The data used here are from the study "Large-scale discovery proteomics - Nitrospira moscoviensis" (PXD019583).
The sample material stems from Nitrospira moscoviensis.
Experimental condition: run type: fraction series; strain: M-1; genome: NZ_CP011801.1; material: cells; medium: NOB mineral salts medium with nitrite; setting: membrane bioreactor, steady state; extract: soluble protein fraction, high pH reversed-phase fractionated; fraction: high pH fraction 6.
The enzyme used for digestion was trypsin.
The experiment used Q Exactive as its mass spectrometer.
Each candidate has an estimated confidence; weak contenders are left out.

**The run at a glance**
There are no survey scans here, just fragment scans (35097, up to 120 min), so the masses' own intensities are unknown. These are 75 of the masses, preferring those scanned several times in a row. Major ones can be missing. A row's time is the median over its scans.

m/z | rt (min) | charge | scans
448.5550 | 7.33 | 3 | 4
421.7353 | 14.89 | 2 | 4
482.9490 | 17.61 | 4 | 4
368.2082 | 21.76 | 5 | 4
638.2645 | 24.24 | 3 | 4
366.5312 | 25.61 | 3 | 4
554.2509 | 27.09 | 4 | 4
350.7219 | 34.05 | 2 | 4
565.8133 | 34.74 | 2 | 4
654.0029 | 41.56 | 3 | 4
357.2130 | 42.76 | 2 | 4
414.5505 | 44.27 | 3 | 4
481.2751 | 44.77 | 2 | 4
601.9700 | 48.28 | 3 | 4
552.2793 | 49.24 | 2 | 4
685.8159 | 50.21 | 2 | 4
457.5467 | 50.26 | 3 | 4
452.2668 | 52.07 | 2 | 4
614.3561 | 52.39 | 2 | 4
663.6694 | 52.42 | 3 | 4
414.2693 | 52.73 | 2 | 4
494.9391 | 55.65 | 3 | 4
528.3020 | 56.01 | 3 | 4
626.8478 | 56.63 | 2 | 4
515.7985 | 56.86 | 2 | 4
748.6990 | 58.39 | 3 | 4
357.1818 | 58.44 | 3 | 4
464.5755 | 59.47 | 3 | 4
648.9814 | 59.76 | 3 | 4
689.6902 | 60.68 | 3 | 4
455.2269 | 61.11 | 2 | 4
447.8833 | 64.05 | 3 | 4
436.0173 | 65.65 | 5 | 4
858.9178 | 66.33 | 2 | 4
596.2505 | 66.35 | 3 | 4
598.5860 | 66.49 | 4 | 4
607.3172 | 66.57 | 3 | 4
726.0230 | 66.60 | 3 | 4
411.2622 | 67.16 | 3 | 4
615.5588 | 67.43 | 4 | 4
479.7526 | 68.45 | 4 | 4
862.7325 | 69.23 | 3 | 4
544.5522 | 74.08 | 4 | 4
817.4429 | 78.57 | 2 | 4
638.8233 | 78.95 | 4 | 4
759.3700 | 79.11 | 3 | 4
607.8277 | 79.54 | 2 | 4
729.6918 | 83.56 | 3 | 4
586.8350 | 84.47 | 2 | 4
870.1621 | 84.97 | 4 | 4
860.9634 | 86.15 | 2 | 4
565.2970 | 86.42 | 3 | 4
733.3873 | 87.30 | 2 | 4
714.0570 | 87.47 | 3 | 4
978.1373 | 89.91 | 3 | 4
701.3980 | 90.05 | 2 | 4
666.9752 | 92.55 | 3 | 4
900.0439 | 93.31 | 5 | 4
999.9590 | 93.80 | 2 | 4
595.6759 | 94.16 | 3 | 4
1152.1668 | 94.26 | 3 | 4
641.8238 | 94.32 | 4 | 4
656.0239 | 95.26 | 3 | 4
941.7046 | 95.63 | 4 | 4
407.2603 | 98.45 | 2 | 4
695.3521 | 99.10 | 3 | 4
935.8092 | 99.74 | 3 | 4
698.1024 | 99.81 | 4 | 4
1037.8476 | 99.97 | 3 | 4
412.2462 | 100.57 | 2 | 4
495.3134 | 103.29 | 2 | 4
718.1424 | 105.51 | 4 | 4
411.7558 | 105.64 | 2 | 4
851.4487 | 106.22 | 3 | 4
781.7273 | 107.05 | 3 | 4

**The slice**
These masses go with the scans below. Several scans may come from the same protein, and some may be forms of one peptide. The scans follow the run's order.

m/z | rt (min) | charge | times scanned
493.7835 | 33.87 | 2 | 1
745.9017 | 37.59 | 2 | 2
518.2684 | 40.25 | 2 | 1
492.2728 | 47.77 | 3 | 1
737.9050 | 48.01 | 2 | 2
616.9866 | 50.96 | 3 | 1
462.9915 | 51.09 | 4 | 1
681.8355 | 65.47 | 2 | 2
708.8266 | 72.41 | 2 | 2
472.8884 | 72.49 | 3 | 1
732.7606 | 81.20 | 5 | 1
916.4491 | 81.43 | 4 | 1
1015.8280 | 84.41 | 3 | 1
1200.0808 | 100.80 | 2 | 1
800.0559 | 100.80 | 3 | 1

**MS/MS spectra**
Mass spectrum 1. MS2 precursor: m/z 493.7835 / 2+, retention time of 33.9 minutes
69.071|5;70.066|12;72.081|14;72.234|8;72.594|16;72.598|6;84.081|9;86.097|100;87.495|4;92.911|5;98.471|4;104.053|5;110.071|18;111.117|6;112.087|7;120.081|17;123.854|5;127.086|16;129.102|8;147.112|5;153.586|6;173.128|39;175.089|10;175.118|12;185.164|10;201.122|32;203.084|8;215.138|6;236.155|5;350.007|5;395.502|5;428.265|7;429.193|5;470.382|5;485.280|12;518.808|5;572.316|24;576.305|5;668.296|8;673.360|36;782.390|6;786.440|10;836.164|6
Explained peaks: 86.097 is L/I immonium, 173.128 is a2+, 673.360 is y7+, 201.122 is b2+, 572.316 is y6+, 72.081 is V immonium, 485.280 is y5+, 70.066 is P immonium, 175.118 is y1+, 786.440 is y8+, 428.265 is y4+, 112.087 is R-NH3 immonium, 215.138 is int IT
Best candidate: SLITSGPVGR (confidence 99%)
Protein: Putative Vitamin B12 transporter BtuB (NITMOv2_1830, A0A0K2GBC1)

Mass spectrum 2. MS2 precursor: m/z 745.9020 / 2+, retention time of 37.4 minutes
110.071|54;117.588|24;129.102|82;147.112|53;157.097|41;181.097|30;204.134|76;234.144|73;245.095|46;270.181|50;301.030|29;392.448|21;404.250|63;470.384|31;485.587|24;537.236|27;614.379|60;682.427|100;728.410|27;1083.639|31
Explained peaks: 129.102 is y1-H2O+, 234.144 is y2+, 404.250 is y4+, 614.379 is y6+, 147.112 is y1+, 245.095 is b2+, 1083.639 is y10+, 181.097 is b2-CH4SO+
Best candidate: M[+15.9949]PYINKNPIGLSK (confidence 99%)
Protein: Putative Cytochrome c (NITMOv2_0738, A0A0K2G8I9)

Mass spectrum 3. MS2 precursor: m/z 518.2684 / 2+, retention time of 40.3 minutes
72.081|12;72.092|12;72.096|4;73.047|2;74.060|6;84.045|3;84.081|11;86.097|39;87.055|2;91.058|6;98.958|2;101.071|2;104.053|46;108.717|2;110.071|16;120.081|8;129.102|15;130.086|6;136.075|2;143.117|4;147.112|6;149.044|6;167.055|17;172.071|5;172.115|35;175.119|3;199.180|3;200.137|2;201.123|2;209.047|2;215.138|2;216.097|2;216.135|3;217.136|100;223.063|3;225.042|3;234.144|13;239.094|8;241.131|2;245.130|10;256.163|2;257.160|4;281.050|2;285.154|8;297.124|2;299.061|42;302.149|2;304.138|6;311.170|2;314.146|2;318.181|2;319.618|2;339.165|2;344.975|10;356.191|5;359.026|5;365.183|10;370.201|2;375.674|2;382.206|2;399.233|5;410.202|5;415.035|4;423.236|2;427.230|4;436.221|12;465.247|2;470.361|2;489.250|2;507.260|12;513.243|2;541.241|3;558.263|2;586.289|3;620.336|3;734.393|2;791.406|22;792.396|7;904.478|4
Explained peaks: 217.136 is a2+, 104.053 is M immonium, 86.097 is L/I immonium, 791.406 is y8+, 129.102 is y1-H2O+, 234.144 is y2+, 436.221 is y4+, 507.260 is y5+, 84.081 is K-NH3 immonium, 365.183 is y3+, 245.130 is b2+, 285.154 is int IGN, 147.112 is y1+, 130.086 is y1-NH3+, 172.071 is int GN, 356.191 is int GNIA, 904.478 is y9+, 620.336 is y6+, 216.135 is y2-H2O+, 256.163 is int IAA, 489.250 is y5-H2O+, 734.393 is y7+, 302.149 is b3+, 87.055 is N immonium
Best candidate: MIGNIAAMSK (confidence 99%)
Protein: Antagonist of RsbT (rsbS, A0A0K2GDS4)

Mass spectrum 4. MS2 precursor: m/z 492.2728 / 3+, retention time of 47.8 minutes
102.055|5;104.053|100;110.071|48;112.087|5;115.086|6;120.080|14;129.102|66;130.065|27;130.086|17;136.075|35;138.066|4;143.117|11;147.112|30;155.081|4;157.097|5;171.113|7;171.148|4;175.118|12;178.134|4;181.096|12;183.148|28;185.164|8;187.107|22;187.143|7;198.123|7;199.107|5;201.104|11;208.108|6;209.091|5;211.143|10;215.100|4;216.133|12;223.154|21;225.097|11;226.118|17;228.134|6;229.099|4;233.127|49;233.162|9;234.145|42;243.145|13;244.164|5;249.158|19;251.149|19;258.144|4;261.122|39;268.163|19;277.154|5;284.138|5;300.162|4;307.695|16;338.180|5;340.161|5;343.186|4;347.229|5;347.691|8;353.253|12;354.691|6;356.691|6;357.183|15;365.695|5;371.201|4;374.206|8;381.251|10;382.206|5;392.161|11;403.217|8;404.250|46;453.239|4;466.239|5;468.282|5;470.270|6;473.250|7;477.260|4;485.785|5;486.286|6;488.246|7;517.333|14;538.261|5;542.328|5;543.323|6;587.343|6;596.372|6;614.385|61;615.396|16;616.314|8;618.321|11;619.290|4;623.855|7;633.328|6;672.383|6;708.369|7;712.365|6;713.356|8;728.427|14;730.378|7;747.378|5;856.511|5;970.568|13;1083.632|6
Compared with scan 2, this peptide measures about 15.99 Da lighter. Shared peaks include scan 2's y1+, y2+, y4+, y6+ and y10+. Moved by the same mass: scan 2's b2+ to 229.099.
Explained peaks: 104.053 is M immonium, 129.102 is y1-H2O+, 614.385 is y6+, 404.250 is y4+, 234.145 is y2+, 136.075 is Y immonium, 147.112 is y1+, 268.163 is int PIG, 130.086 is y1-NH3+, 307.695 is y6++, 357.183 is int NKN, 517.333 is y5+, 728.427 is y7+, 970.568 is y9+, 216.133 is y2-H2O+, 201.104 is a2+, 392.161 is b3+, 374.206 is int PYI, 488.246 is int PYIN, 623.855 is y11++, 1083.632 is y10+, 596.372 is y6-H2O+, 470.270 is int INKN, 672.383 is y12++, 486.286 is y9++ isotope, 856.511 is y8+, 485.785 is y9++, 347.229 is y3+, 382.206 is int NPIG, 542.328 is y10++, 468.282 is int PIGLS, 747.378 is b6+, 258.144 is int GLS, 619.290 is b5+, 229.099 is b2+
Best candidate: MPYINKNPIGLSK (confidence 99%)
Protein: Putative Cytochrome c (NITMOv2_0738, A0A0K2G8I9)

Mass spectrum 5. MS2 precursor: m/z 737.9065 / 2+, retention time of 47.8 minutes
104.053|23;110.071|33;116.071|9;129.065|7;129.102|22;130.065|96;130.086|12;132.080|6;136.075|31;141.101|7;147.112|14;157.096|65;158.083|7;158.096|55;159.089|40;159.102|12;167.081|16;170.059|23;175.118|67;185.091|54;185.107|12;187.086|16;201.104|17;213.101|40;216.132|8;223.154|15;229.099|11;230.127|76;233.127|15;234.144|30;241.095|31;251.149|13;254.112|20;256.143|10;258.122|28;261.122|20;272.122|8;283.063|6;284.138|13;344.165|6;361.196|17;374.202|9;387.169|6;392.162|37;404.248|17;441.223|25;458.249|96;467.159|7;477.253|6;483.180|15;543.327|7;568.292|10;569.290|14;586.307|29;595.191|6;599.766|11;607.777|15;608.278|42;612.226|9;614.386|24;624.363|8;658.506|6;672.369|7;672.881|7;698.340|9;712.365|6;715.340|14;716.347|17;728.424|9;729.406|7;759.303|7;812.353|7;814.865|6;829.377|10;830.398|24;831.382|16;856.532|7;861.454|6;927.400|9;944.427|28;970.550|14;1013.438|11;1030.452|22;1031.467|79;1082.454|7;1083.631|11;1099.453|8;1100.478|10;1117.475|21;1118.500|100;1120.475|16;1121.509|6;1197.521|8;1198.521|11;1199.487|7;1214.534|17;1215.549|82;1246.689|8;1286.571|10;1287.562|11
The same neutral mass as scan 4, in a different charge state and at about the same time. Recurring here: that scan's b3+, y1+, y2+, y4+, y6+, y7+, y9+ and y10+.
Explained peaks: 392.162 is b3+, 136.075 is Y immonium, 234.144 is y2+, 614.386 is y6+, 104.053 is M immonium, 129.102 is y1-H2O+, 201.104 is a2+, 404.248 is y4+, 147.112 is y1+, 970.550 is y9+, 130.086 is y1-NH3+, 229.099 is b2+, 1083.631 is y10+, 728.424 is y7+, 374.202 is b6++, 216.132 is y2-H2O+, 856.532 is y8+
Best candidate: MPYINKNPIGLSK (confidence 90%)
Protein: Putative Cytochrome c (NITMOv2_0738, A0A0K2G8I9)

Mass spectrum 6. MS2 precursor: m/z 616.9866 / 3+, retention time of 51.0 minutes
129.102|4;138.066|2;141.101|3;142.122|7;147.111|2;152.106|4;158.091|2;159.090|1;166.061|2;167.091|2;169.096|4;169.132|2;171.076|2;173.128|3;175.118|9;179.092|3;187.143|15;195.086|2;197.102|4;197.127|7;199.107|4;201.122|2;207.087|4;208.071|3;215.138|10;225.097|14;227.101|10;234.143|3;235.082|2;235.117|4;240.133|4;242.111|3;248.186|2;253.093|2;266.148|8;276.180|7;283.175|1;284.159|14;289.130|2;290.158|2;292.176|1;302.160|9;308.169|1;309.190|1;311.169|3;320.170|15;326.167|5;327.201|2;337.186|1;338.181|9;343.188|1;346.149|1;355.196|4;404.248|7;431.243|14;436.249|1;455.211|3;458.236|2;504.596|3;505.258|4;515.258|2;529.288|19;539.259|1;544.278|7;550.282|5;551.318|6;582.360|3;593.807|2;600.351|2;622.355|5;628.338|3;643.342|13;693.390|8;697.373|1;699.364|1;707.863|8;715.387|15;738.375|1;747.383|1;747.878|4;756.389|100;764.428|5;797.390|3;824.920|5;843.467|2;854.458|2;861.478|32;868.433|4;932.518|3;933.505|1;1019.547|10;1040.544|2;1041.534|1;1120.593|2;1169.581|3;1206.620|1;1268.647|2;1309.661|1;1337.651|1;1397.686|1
Explained peaks: 756.389 is y12++, 529.288 is y8++, 715.387 is y6+, 320.170 is b3-H2O+, 225.097 is int SH, 643.342 is y10++, 227.101 is int PE, 175.118 is y1+, 338.181 is b3+, 707.863 is y11++, 550.282 is y13+++, 824.920 is y13++, 326.167 is int PEV, 199.107 is int PE-CO, 747.878 is y12-NH3++, 505.258 is y4+, 868.433 is y14++, 235.117 is int HP, 207.087 is int SH-H2O, 197.102 is int SH-CO, 797.390 is int PEVEWR, 504.596 is y12+++, 1169.581 is y9-NH3+, 455.211 is int PEVE, 173.128 is a2+, 1040.544 is y8-NH3+, 854.458 is y7-NH3+, 158.091 is y1-NH3+, 593.807 is y9++, 201.122 is b2+, 289.130 is y2-NH3+, 1268.647 is y10-NH3+, 343.188 is int WR, 747.383 is y12-H2O++, 159.090 is W immonium, 436.249 is y7++, 699.364 is b12-H2O++, 1397.686 is y11-NH3+
Best candidate: ISHPEVEWRPIAQMR (confidence 99%)
Protein: Nucleotidyltransferase (NITMOv2_3209, A0A0K2GF74)

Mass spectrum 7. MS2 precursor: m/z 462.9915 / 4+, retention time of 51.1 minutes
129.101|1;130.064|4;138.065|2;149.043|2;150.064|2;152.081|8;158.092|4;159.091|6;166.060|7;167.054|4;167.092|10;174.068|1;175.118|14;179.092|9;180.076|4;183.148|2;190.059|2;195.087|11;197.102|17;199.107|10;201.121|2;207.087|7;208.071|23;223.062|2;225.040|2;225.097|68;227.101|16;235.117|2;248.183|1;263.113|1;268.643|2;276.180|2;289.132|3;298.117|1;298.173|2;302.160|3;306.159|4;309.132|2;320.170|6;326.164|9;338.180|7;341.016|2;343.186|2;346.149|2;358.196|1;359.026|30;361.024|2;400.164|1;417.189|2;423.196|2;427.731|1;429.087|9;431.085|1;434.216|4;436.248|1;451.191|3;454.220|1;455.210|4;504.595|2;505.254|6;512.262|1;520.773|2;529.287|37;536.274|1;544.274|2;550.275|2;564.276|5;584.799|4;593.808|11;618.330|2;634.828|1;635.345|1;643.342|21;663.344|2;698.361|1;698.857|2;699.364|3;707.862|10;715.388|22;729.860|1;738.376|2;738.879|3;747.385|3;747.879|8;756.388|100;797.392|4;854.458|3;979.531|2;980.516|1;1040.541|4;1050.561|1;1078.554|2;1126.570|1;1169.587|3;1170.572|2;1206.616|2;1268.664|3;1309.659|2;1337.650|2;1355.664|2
Same neutral mass as scan 6, at another charge and at about the same time. Recurring here: that scan's y6+, y7++, y8++, y9++, y10++, y11++, y12++ and y12+++.
Explained peaks: 756.388 is y12++, 225.097 is int SH, 529.287 is y8++, 715.388 is y6+, 643.342 is y10++, 197.102 is int SH-CO, 227.101 is int PE, 175.118 is y1+, 593.808 is y9++, 707.862 is y11++, 199.107 is int PE-CO, 747.879 is y12-NH3++, 207.087 is int SH-H2O, 338.180 is b3+, 320.170 is b3-H2O+, 159.091 is W immonium, 505.254 is y4+, 564.276 is b5+, 584.799 is y9-H2O++, 797.392 is int PEVEWR, 306.159 is y2+, 455.210 is int PEVE, 1040.541 is y8-NH3+, 434.216 is y3+, 158.092 is y1-NH3+, 854.458 is y7-NH3+, 289.132 is y2-NH3+, 699.364 is b12-H2O++, 451.191 is int SHPE, 1169.587 is y9-NH3+, 747.385 is y12-H2O++, 343.186 is int WR, 698.857 is y11-H2O++, 201.121 is b2+, 520.773 is y8-NH3++, 235.117 is int HP, 504.595 is y12+++, 663.344 is b6+, 417.189 is y3-NH3+, 618.330 is y5+, 436.248 is y7++, 698.361 is y6-NH3+, 635.345 is a6+, 427.731 is y7-NH3++, 358.196 is y6++, 634.828 is y10-NH3++
Best candidate: ISHPEVEWRPIAQMR (confidence 99%)
Protein: Nucleotidyltransferase (NITMOv2_3209, A0A0K2GF74)

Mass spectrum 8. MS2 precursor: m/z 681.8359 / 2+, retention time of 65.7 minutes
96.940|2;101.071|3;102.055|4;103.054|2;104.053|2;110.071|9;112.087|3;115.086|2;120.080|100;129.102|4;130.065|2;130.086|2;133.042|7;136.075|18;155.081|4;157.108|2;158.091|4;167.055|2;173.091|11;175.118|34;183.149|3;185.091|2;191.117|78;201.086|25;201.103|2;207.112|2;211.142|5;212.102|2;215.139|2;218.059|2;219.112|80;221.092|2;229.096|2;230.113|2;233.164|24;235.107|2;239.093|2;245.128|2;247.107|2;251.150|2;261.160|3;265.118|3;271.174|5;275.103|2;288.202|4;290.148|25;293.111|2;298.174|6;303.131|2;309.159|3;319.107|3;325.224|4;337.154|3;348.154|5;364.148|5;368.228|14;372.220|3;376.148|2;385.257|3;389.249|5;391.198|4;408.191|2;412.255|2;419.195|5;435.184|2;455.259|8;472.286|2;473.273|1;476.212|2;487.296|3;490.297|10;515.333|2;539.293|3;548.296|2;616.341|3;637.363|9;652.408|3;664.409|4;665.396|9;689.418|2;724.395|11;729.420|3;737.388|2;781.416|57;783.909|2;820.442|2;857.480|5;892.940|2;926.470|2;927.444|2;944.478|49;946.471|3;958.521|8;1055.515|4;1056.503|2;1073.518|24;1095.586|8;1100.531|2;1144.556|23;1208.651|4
Explained peaks: 120.080 is F immonium, 219.112 is b2+, 191.117 is a2+, 781.416 is y7+, 944.478 is y8+, 175.118 is y1+, 290.148 is b3+, 201.086 is int AE, 1073.518 is y9+, 1144.556 is y10+, 136.075 is Y immonium, 724.395 is y6+, 173.091 is int AE-CO, 490.297 is y4+, 637.363 is y5+, 348.154 is int FAE, 419.195 is b4+, 271.174 is y2-NH3+, 389.249 is y3+, 364.148 is int AEY, 1055.515 is y9-H2O+, 158.091 is y1-NH3+, 102.055 is E immonium, 391.198 is a4+, 288.202 is y2+, 265.118 is int EY-CO, 112.087 is R-NH3 immonium, 372.220 is y3-NH3+, 275.103 is int EY-H2O, 215.139 is int TL, 472.286 is y4-H2O+, 235.107 is int SF, 157.108 is y1-H2O+, 927.444 is y8-NH3+, 293.111 is int EY, 926.470 is y8-H2O+, 1056.503 is y9-NH3+, 221.092 is int YG, 201.103 is b2-H2O+, 207.112 is int SF-CO, 473.273 is y4-NH3+
Best candidate: AFAEYGSFTTLR (confidence 99%)
Protein: Putative Vitamin B12 transporter BtuB (NITMOv2_1830, A0A0K2GBC1)

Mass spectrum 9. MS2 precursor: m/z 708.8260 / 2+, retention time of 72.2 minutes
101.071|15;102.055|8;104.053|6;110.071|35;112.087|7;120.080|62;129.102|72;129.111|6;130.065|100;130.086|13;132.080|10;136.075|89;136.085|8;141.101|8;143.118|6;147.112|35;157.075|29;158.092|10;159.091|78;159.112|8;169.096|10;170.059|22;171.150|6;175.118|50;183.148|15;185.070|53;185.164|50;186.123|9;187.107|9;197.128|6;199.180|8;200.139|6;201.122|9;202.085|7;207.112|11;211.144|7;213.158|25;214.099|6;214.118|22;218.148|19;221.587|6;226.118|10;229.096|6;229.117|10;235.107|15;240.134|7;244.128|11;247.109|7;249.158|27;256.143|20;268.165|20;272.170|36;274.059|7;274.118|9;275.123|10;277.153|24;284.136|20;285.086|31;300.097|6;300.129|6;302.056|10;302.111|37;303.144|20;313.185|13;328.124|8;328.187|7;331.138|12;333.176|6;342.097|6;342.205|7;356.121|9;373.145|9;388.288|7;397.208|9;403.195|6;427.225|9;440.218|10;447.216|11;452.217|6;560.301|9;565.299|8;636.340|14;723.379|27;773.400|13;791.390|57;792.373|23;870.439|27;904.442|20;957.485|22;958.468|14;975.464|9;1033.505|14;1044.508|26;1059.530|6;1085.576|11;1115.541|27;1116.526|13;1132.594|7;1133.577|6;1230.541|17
Explained peaks: 136.075 is Y immonium, 159.091 is W immonium, 120.080 is F immonium, 175.118 is y1+, 302.111 is b2+, 870.439 is y7+, 723.379 is y6+, 1115.541 is y10+, 1044.508 is y9+, 957.485 is y8+, 1230.541 is y11+, 636.340 is y5+, 158.092 is y1-NH3+, 274.118 is a2+, 373.145 is b3+, 565.299 is y4+, 112.087 is R-NH3 immonium, 129.111 is R immonium, 452.217 is y3+
Best candidate: WDASSFSAINYR (confidence 99%)
Protein: Putative Vitamin B12 transporter BtuB (NITMOv2_1830, A0A0K2GBC1)

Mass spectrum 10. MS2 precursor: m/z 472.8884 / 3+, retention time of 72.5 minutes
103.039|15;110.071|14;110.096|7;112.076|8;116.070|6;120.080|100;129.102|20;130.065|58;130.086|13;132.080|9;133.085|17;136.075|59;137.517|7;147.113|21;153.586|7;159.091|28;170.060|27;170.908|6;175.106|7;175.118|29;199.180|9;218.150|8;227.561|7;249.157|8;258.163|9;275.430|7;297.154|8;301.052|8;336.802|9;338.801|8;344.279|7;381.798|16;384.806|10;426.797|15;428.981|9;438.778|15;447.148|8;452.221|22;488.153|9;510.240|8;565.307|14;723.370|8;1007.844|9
Same neutral mass as scan 9, in a different charge state and at about the same time. Recurring here: scan 9's y1+, y3+, y4+ and y6+.
Explained peaks: 120.080 is F immonium, 136.075 is Y immonium, 175.118 is y1+, 159.091 is W immonium, 452.221 is y3+, 565.307 is y4+, 723.370 is y6+
Best candidate: WDASSFSAINYR (confidence 90%)
Protein: Putative Vitamin B12 transporter BtuB (NITMOv2_1830, A0A0K2GBC1)

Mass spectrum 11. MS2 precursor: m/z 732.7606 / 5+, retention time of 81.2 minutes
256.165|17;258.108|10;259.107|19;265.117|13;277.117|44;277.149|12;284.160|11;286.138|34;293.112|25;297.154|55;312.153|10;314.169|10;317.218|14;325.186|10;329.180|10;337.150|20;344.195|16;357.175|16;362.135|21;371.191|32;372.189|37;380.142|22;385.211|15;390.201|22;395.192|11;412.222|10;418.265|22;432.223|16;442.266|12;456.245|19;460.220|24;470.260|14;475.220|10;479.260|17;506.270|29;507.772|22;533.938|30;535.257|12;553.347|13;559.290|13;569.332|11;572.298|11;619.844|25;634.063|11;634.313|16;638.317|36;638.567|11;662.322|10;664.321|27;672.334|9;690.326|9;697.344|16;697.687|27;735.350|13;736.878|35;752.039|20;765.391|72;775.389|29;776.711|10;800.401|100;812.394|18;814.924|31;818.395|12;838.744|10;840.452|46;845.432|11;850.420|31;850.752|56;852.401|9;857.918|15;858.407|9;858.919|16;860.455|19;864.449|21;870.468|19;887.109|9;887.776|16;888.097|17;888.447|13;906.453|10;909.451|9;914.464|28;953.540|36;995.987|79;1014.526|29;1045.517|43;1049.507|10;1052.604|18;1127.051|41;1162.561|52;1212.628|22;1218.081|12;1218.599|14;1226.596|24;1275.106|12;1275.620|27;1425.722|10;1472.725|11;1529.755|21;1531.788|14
Explained peaks: 800.401 is y13++, 995.987 is y16++, 850.752 is y21+++ isotope, 297.154 is int PQA, 1162.561 is y19++, 277.117 is b2+, 1045.517 is y17++, 1127.051 is y18++, 372.189 is b3-H2O+, 850.420 is y21+++, 533.938 is y13+++, 1014.526 is y9+, 506.270 is y4+, 775.389 is y19+++, 914.464 is y15++, 664.321 is y16+++, 1226.596 is y20++, 460.220 is int PQAY, 507.772 is y9++, 380.142 is int YES, 390.201 is b3+, 362.135 is int YES-H2O, 860.455 is y7+, 259.107 is b2-H2O+, 479.260 is y8++, 697.344 is y17+++, 857.918 is y14++, 470.260 is y8-H2O++, 1275.106 is y21++, 1218.081 is y20-NH3++, 535.257 is b4-H2O+, 572.298 is y10++
Best candidate: EFIYESLTQPQAYVYLDYRHEGPPKEYPAR (confidence 99%)
Protein: Putative Cytochrome c (NITMOv2_0738, A0A0K2G8I9)

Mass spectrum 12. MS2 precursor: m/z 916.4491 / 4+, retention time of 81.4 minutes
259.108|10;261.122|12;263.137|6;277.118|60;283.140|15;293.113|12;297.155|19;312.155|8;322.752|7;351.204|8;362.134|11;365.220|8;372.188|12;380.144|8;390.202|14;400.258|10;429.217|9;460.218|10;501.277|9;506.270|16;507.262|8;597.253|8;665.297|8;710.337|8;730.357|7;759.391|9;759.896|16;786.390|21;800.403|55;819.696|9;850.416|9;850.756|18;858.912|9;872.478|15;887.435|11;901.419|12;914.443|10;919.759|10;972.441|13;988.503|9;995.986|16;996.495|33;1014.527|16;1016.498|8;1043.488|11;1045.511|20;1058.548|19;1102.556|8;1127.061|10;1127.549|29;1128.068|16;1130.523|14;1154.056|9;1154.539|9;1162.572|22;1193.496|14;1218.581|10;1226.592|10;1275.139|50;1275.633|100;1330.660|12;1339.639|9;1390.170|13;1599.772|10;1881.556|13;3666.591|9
Explained peaks: 1275.633 is y21++ isotope, 277.118 is b2+, 800.403 is y13++, 1275.139 is y21++, 996.495 is y16++ isotope, 1162.572 is y19++, 1045.511 is y17++, 297.155 is int PQA, 850.756 is y21+++ isotope, 995.986 is y16++, 506.270 is y4+, 1014.527 is y9+, 390.202 is b3+, 372.188 is b3-H2O+, 1330.660 is y22-NH3++, 362.134 is int YES-H2O, 914.443 is y15++, 1226.592 is y20++, 1599.772 is y13+, 1127.061 is y18++, 259.108 is b2-H2O+, 460.218 is int PQAY, 850.416 is y21+++, 1154.056 is y19-NH3++, 380.144 is int YES
Best candidate: EFIYESLTQPQAYVYLDYRHEGPPKEYPAR picked at isotope +3 (confidence 45%) / EFIYESLTQ[+0.9840]PQAYVYLDYRHEGPPKEYPAR picked at isotope +2 (confidence 35%) / EFIYESLTQPQ[+0.9840]AYVYLDYRHEGPPKEYPAR picked at isotope +2 (confidence 5%)
Either deamidation, or the instrument picked a heavier isotope.
Protein: Putative Cytochrome c (NITMOv2_0738, A0A0K2G8I9)

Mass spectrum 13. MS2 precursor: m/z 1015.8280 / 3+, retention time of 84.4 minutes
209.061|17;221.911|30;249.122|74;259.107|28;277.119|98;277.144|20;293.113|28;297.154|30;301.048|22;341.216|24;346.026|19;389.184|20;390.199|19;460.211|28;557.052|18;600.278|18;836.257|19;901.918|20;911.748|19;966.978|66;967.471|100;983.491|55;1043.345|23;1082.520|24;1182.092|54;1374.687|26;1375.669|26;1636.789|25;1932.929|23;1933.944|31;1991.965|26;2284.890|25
Explained peaks: 967.471 is y16++, 277.119 is b2+, 249.122 is a2+, 983.491 is b8+, 1182.092 is y20++, 1933.944 is y16+, 259.107 is b2-H2O+, 293.113 is int YE, 1374.687 is y11+, 1375.669 is y23-H2O++, 1636.789 is y13+, 341.216 is y3+, 390.199 is b3+
Best candidate: EFIYESLTQPQ[+0.9840]AYVYLDYRHEGPPK picked at isotope +1 (confidence 35%) / EFIYESLTQPQAYVYLDYRHEGPPK picked at isotope +2 (confidence 30%) / EFIYESLTQ[+0.9840]PQAYVYLDYRHEGPPK picked at isotope +1 (confidence 20%)
Either deamidation, or the instrument picked a heavier isotope.
Protein: Putative Cytochrome c (NITMOv2_0738, A0A0K2G8I9)

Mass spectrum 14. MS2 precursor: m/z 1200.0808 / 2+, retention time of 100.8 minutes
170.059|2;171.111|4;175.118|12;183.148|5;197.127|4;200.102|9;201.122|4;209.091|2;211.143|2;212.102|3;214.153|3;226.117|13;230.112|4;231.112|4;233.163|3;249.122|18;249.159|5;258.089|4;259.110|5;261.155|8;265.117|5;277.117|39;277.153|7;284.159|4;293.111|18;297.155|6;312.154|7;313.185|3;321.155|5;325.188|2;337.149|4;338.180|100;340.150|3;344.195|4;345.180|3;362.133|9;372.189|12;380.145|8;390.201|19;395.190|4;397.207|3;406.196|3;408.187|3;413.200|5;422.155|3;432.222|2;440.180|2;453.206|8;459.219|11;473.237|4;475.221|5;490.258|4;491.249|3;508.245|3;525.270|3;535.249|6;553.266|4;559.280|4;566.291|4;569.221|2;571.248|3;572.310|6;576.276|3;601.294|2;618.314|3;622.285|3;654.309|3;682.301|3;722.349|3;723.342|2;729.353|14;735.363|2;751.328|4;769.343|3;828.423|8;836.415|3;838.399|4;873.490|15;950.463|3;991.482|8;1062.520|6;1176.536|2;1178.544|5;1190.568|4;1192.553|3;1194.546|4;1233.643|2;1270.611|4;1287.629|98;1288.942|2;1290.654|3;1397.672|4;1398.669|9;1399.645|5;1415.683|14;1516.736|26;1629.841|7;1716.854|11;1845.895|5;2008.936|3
Explained peaks: 338.180 is y2+, 1287.629 is y10+, 277.117 is b2+, 1516.736 is y12+, 390.201 is b3+, 293.111 is int YE, 249.122 is a2+, 1415.683 is y11+, 729.353 is y5+, 226.117 is int QP, 372.189 is b3-H2O+, 175.118 is y1+, 1716.854 is y14+, 200.102 is int QA, 362.133 is int YES-H2O, 1398.669 is y11-NH3+, 380.145 is int YES, 828.423 is y6+, 991.482 is y7+, 453.206 is y3+, 277.153 is int IY, 1062.520 is y8+, 297.155 is int PQA, 535.249 is b4-H2O+, 1845.895 is y15+, 249.159 is int IY-CO, 259.110 is b2-H2O+, 265.117 is int YE-CO, 321.155 is y2-NH3+, 553.266 is b4+, 201.122 is int SL, 751.328 is b6-H2O+, 566.291 is y4+, 1397.672 is y11-H2O+, 1270.611 is y10-NH3+, 230.112 is int TQ, 1190.568 is y9+, 769.343 is b6+, 722.349 is int PQAYVY, 654.309 is a5+, 406.196 is int IYE, 525.270 is a4+, 212.102 is int TQ-H2O, 491.249 is int VYLD, 682.301 is b5+
Best candidate: EFIYESLTQPQAYVYLDYR picked at isotope +1 (confidence 99%)
Protein: Putative Cytochrome c (NITMOv2_0738, A0A0K2G8I9)

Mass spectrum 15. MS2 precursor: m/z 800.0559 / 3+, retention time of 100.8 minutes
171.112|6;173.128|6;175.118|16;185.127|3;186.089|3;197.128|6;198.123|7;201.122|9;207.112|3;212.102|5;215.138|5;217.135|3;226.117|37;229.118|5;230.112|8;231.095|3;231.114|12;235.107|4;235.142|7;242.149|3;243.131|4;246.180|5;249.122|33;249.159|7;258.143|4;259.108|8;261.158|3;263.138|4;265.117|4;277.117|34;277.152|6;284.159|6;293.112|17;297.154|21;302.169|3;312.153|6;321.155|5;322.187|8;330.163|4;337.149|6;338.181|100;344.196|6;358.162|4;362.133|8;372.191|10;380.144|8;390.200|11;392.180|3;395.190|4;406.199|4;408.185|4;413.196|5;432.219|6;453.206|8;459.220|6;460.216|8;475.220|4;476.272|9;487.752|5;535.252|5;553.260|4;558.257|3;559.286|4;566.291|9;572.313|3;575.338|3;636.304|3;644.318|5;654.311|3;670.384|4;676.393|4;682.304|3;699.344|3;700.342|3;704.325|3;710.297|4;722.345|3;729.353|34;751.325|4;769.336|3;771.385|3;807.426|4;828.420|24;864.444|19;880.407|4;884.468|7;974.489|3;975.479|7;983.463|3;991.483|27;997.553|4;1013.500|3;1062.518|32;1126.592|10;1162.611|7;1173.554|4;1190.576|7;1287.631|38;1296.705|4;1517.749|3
Explained peaks: 338.181 is y2+, 1287.631 is y10+, 226.117 is int QP, 277.117 is b2+, 729.353 is y5+, 249.122 is a2+, 1062.518 is y8+, 991.483 is y7+, 828.420 is y6+, 297.154 is int PQA, 293.112 is int YE, 175.118 is y1+, 390.200 is b3+, 372.191 is b3-H2O+, 566.291 is y4+, 201.122 is int SL, 362.133 is int YES-H2O, 380.144 is int YES, 230.112 is int TQ, 460.216 is int PQAY, 453.206 is y3+, 259.108 is b2-H2O+, 198.123 is int QP-CO, 249.159 is int IY-CO, 1190.576 is y9+, 235.142 is int YV-CO, 312.153 is int ESL-H2O, 173.128 is int SL-CO, 284.159 is int SLT-H2O, 277.152 is int IY, 197.128 is int LT-H2O, 215.138 is int LT, 644.318 is y10++, 321.155 is y2-NH3+, 535.252 is b4-H2O+, 229.118 is int LD, 212.102 is int TQ-H2O, 263.138 is int YV, 559.286 is int PQAYV, 553.260 is b4+, 330.163 is int ESL, 751.325 is b6-H2O+, 265.117 is int YE-CO, 406.199 is y6-NH3++, 235.107 is int AY, 1173.554 is y9-NH3+, 392.180 is int YLD, 682.304 is b5+, 207.112 is int AY-CO, 722.345 is int PQAYVY, 769.336 is b6+, 302.169 is int SLT, 699.344 is y11-H2O++, 654.311 is a5+, 983.463 is b8+, 261.158 is int FI
Best candidate: EFIYESLTQPQAYVYLDYR (confidence 99%)
Protein: Putative Cytochrome c (NITMOv2_0738, A0A0K2G8I9)

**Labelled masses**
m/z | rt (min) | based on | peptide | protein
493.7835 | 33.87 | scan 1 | SLITSGPVGR | Putative Vitamin B12 transporter BtuB (A0A0K2GBC1)
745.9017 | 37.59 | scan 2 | M[+15.9949]PYINKNPIGLSK | Putative Cytochrome c (A0A0K2G8I9)
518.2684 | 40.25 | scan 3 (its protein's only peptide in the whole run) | MIGNIAAMSK | rsbS (rests on one peptide)
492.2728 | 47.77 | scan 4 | MPYINKNPIGLSK | Putative Cytochrome c (A0A0K2G8I9)
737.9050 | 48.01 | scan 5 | MPYINKNPIGLSK | Putative Cytochrome c (A0A0K2G8I9)
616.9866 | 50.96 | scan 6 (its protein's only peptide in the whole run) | ISHPEVEWRPIAQMR | Nucleotidyltransferase (A0A0K2GF74) (rests on one peptide)
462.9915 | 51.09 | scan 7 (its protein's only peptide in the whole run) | ISHPEVEWRPIAQMR | Nucleotidyltransferase (A0A0K2GF74) (rests on one peptide)
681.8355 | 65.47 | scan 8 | AFAEYGSFTTLR | Putative Vitamin B12 transporter BtuB (A0A0K2GBC1)
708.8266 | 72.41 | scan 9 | WDASSFSAINYR | Putative Vitamin B12 transporter BtuB (A0A0K2GBC1)
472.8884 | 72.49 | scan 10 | WDASSFSAINYR | Putative Vitamin B12 transporter BtuB (A0A0K2GBC1)
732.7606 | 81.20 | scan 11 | EFIYESLTQPQAYVYLDYRHEGPPKEYPAR | Putative Cytochrome c (A0A0K2G8I9)
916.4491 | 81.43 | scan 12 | EFIYESLTQPQAYVYLDYRHEGPPKEYPAR picked at isotope +3 (uncertain) | Putative Cytochrome c (A0A0K2G8I9)
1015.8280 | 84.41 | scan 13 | EFIYESLTQPQ[+0.9840]AYVYLDYRHEGPPK picked at isotope +1 (uncertain) | Putative Cytochrome c (A0A0K2G8I9)
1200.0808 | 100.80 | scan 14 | EFIYESLTQPQAYVYLDYR picked at isotope +1 | Putative Cytochrome c (A0A0K2G8I9)
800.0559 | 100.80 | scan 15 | EFIYESLTQPQAYVYLDYR | Putative Cytochrome c (A0A0K2G8I9)

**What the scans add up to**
- Scans 1, 8, 9 and 10: 3 peptides of Putative Vitamin B12 transporter BtuB (NITMOv2_1830, A0A0K2GBC1). These scans cover residues 177-188, 209-220 and 310-319 of its 674 residues.
- Scans 2, 4, 5, 11, 12, 13, 14 and 15: 4 peptides of Putative Cytochrome c (NITMOv2_0738, A0A0K2G8I9). These scans cover residues 115-157 of its 207 residues.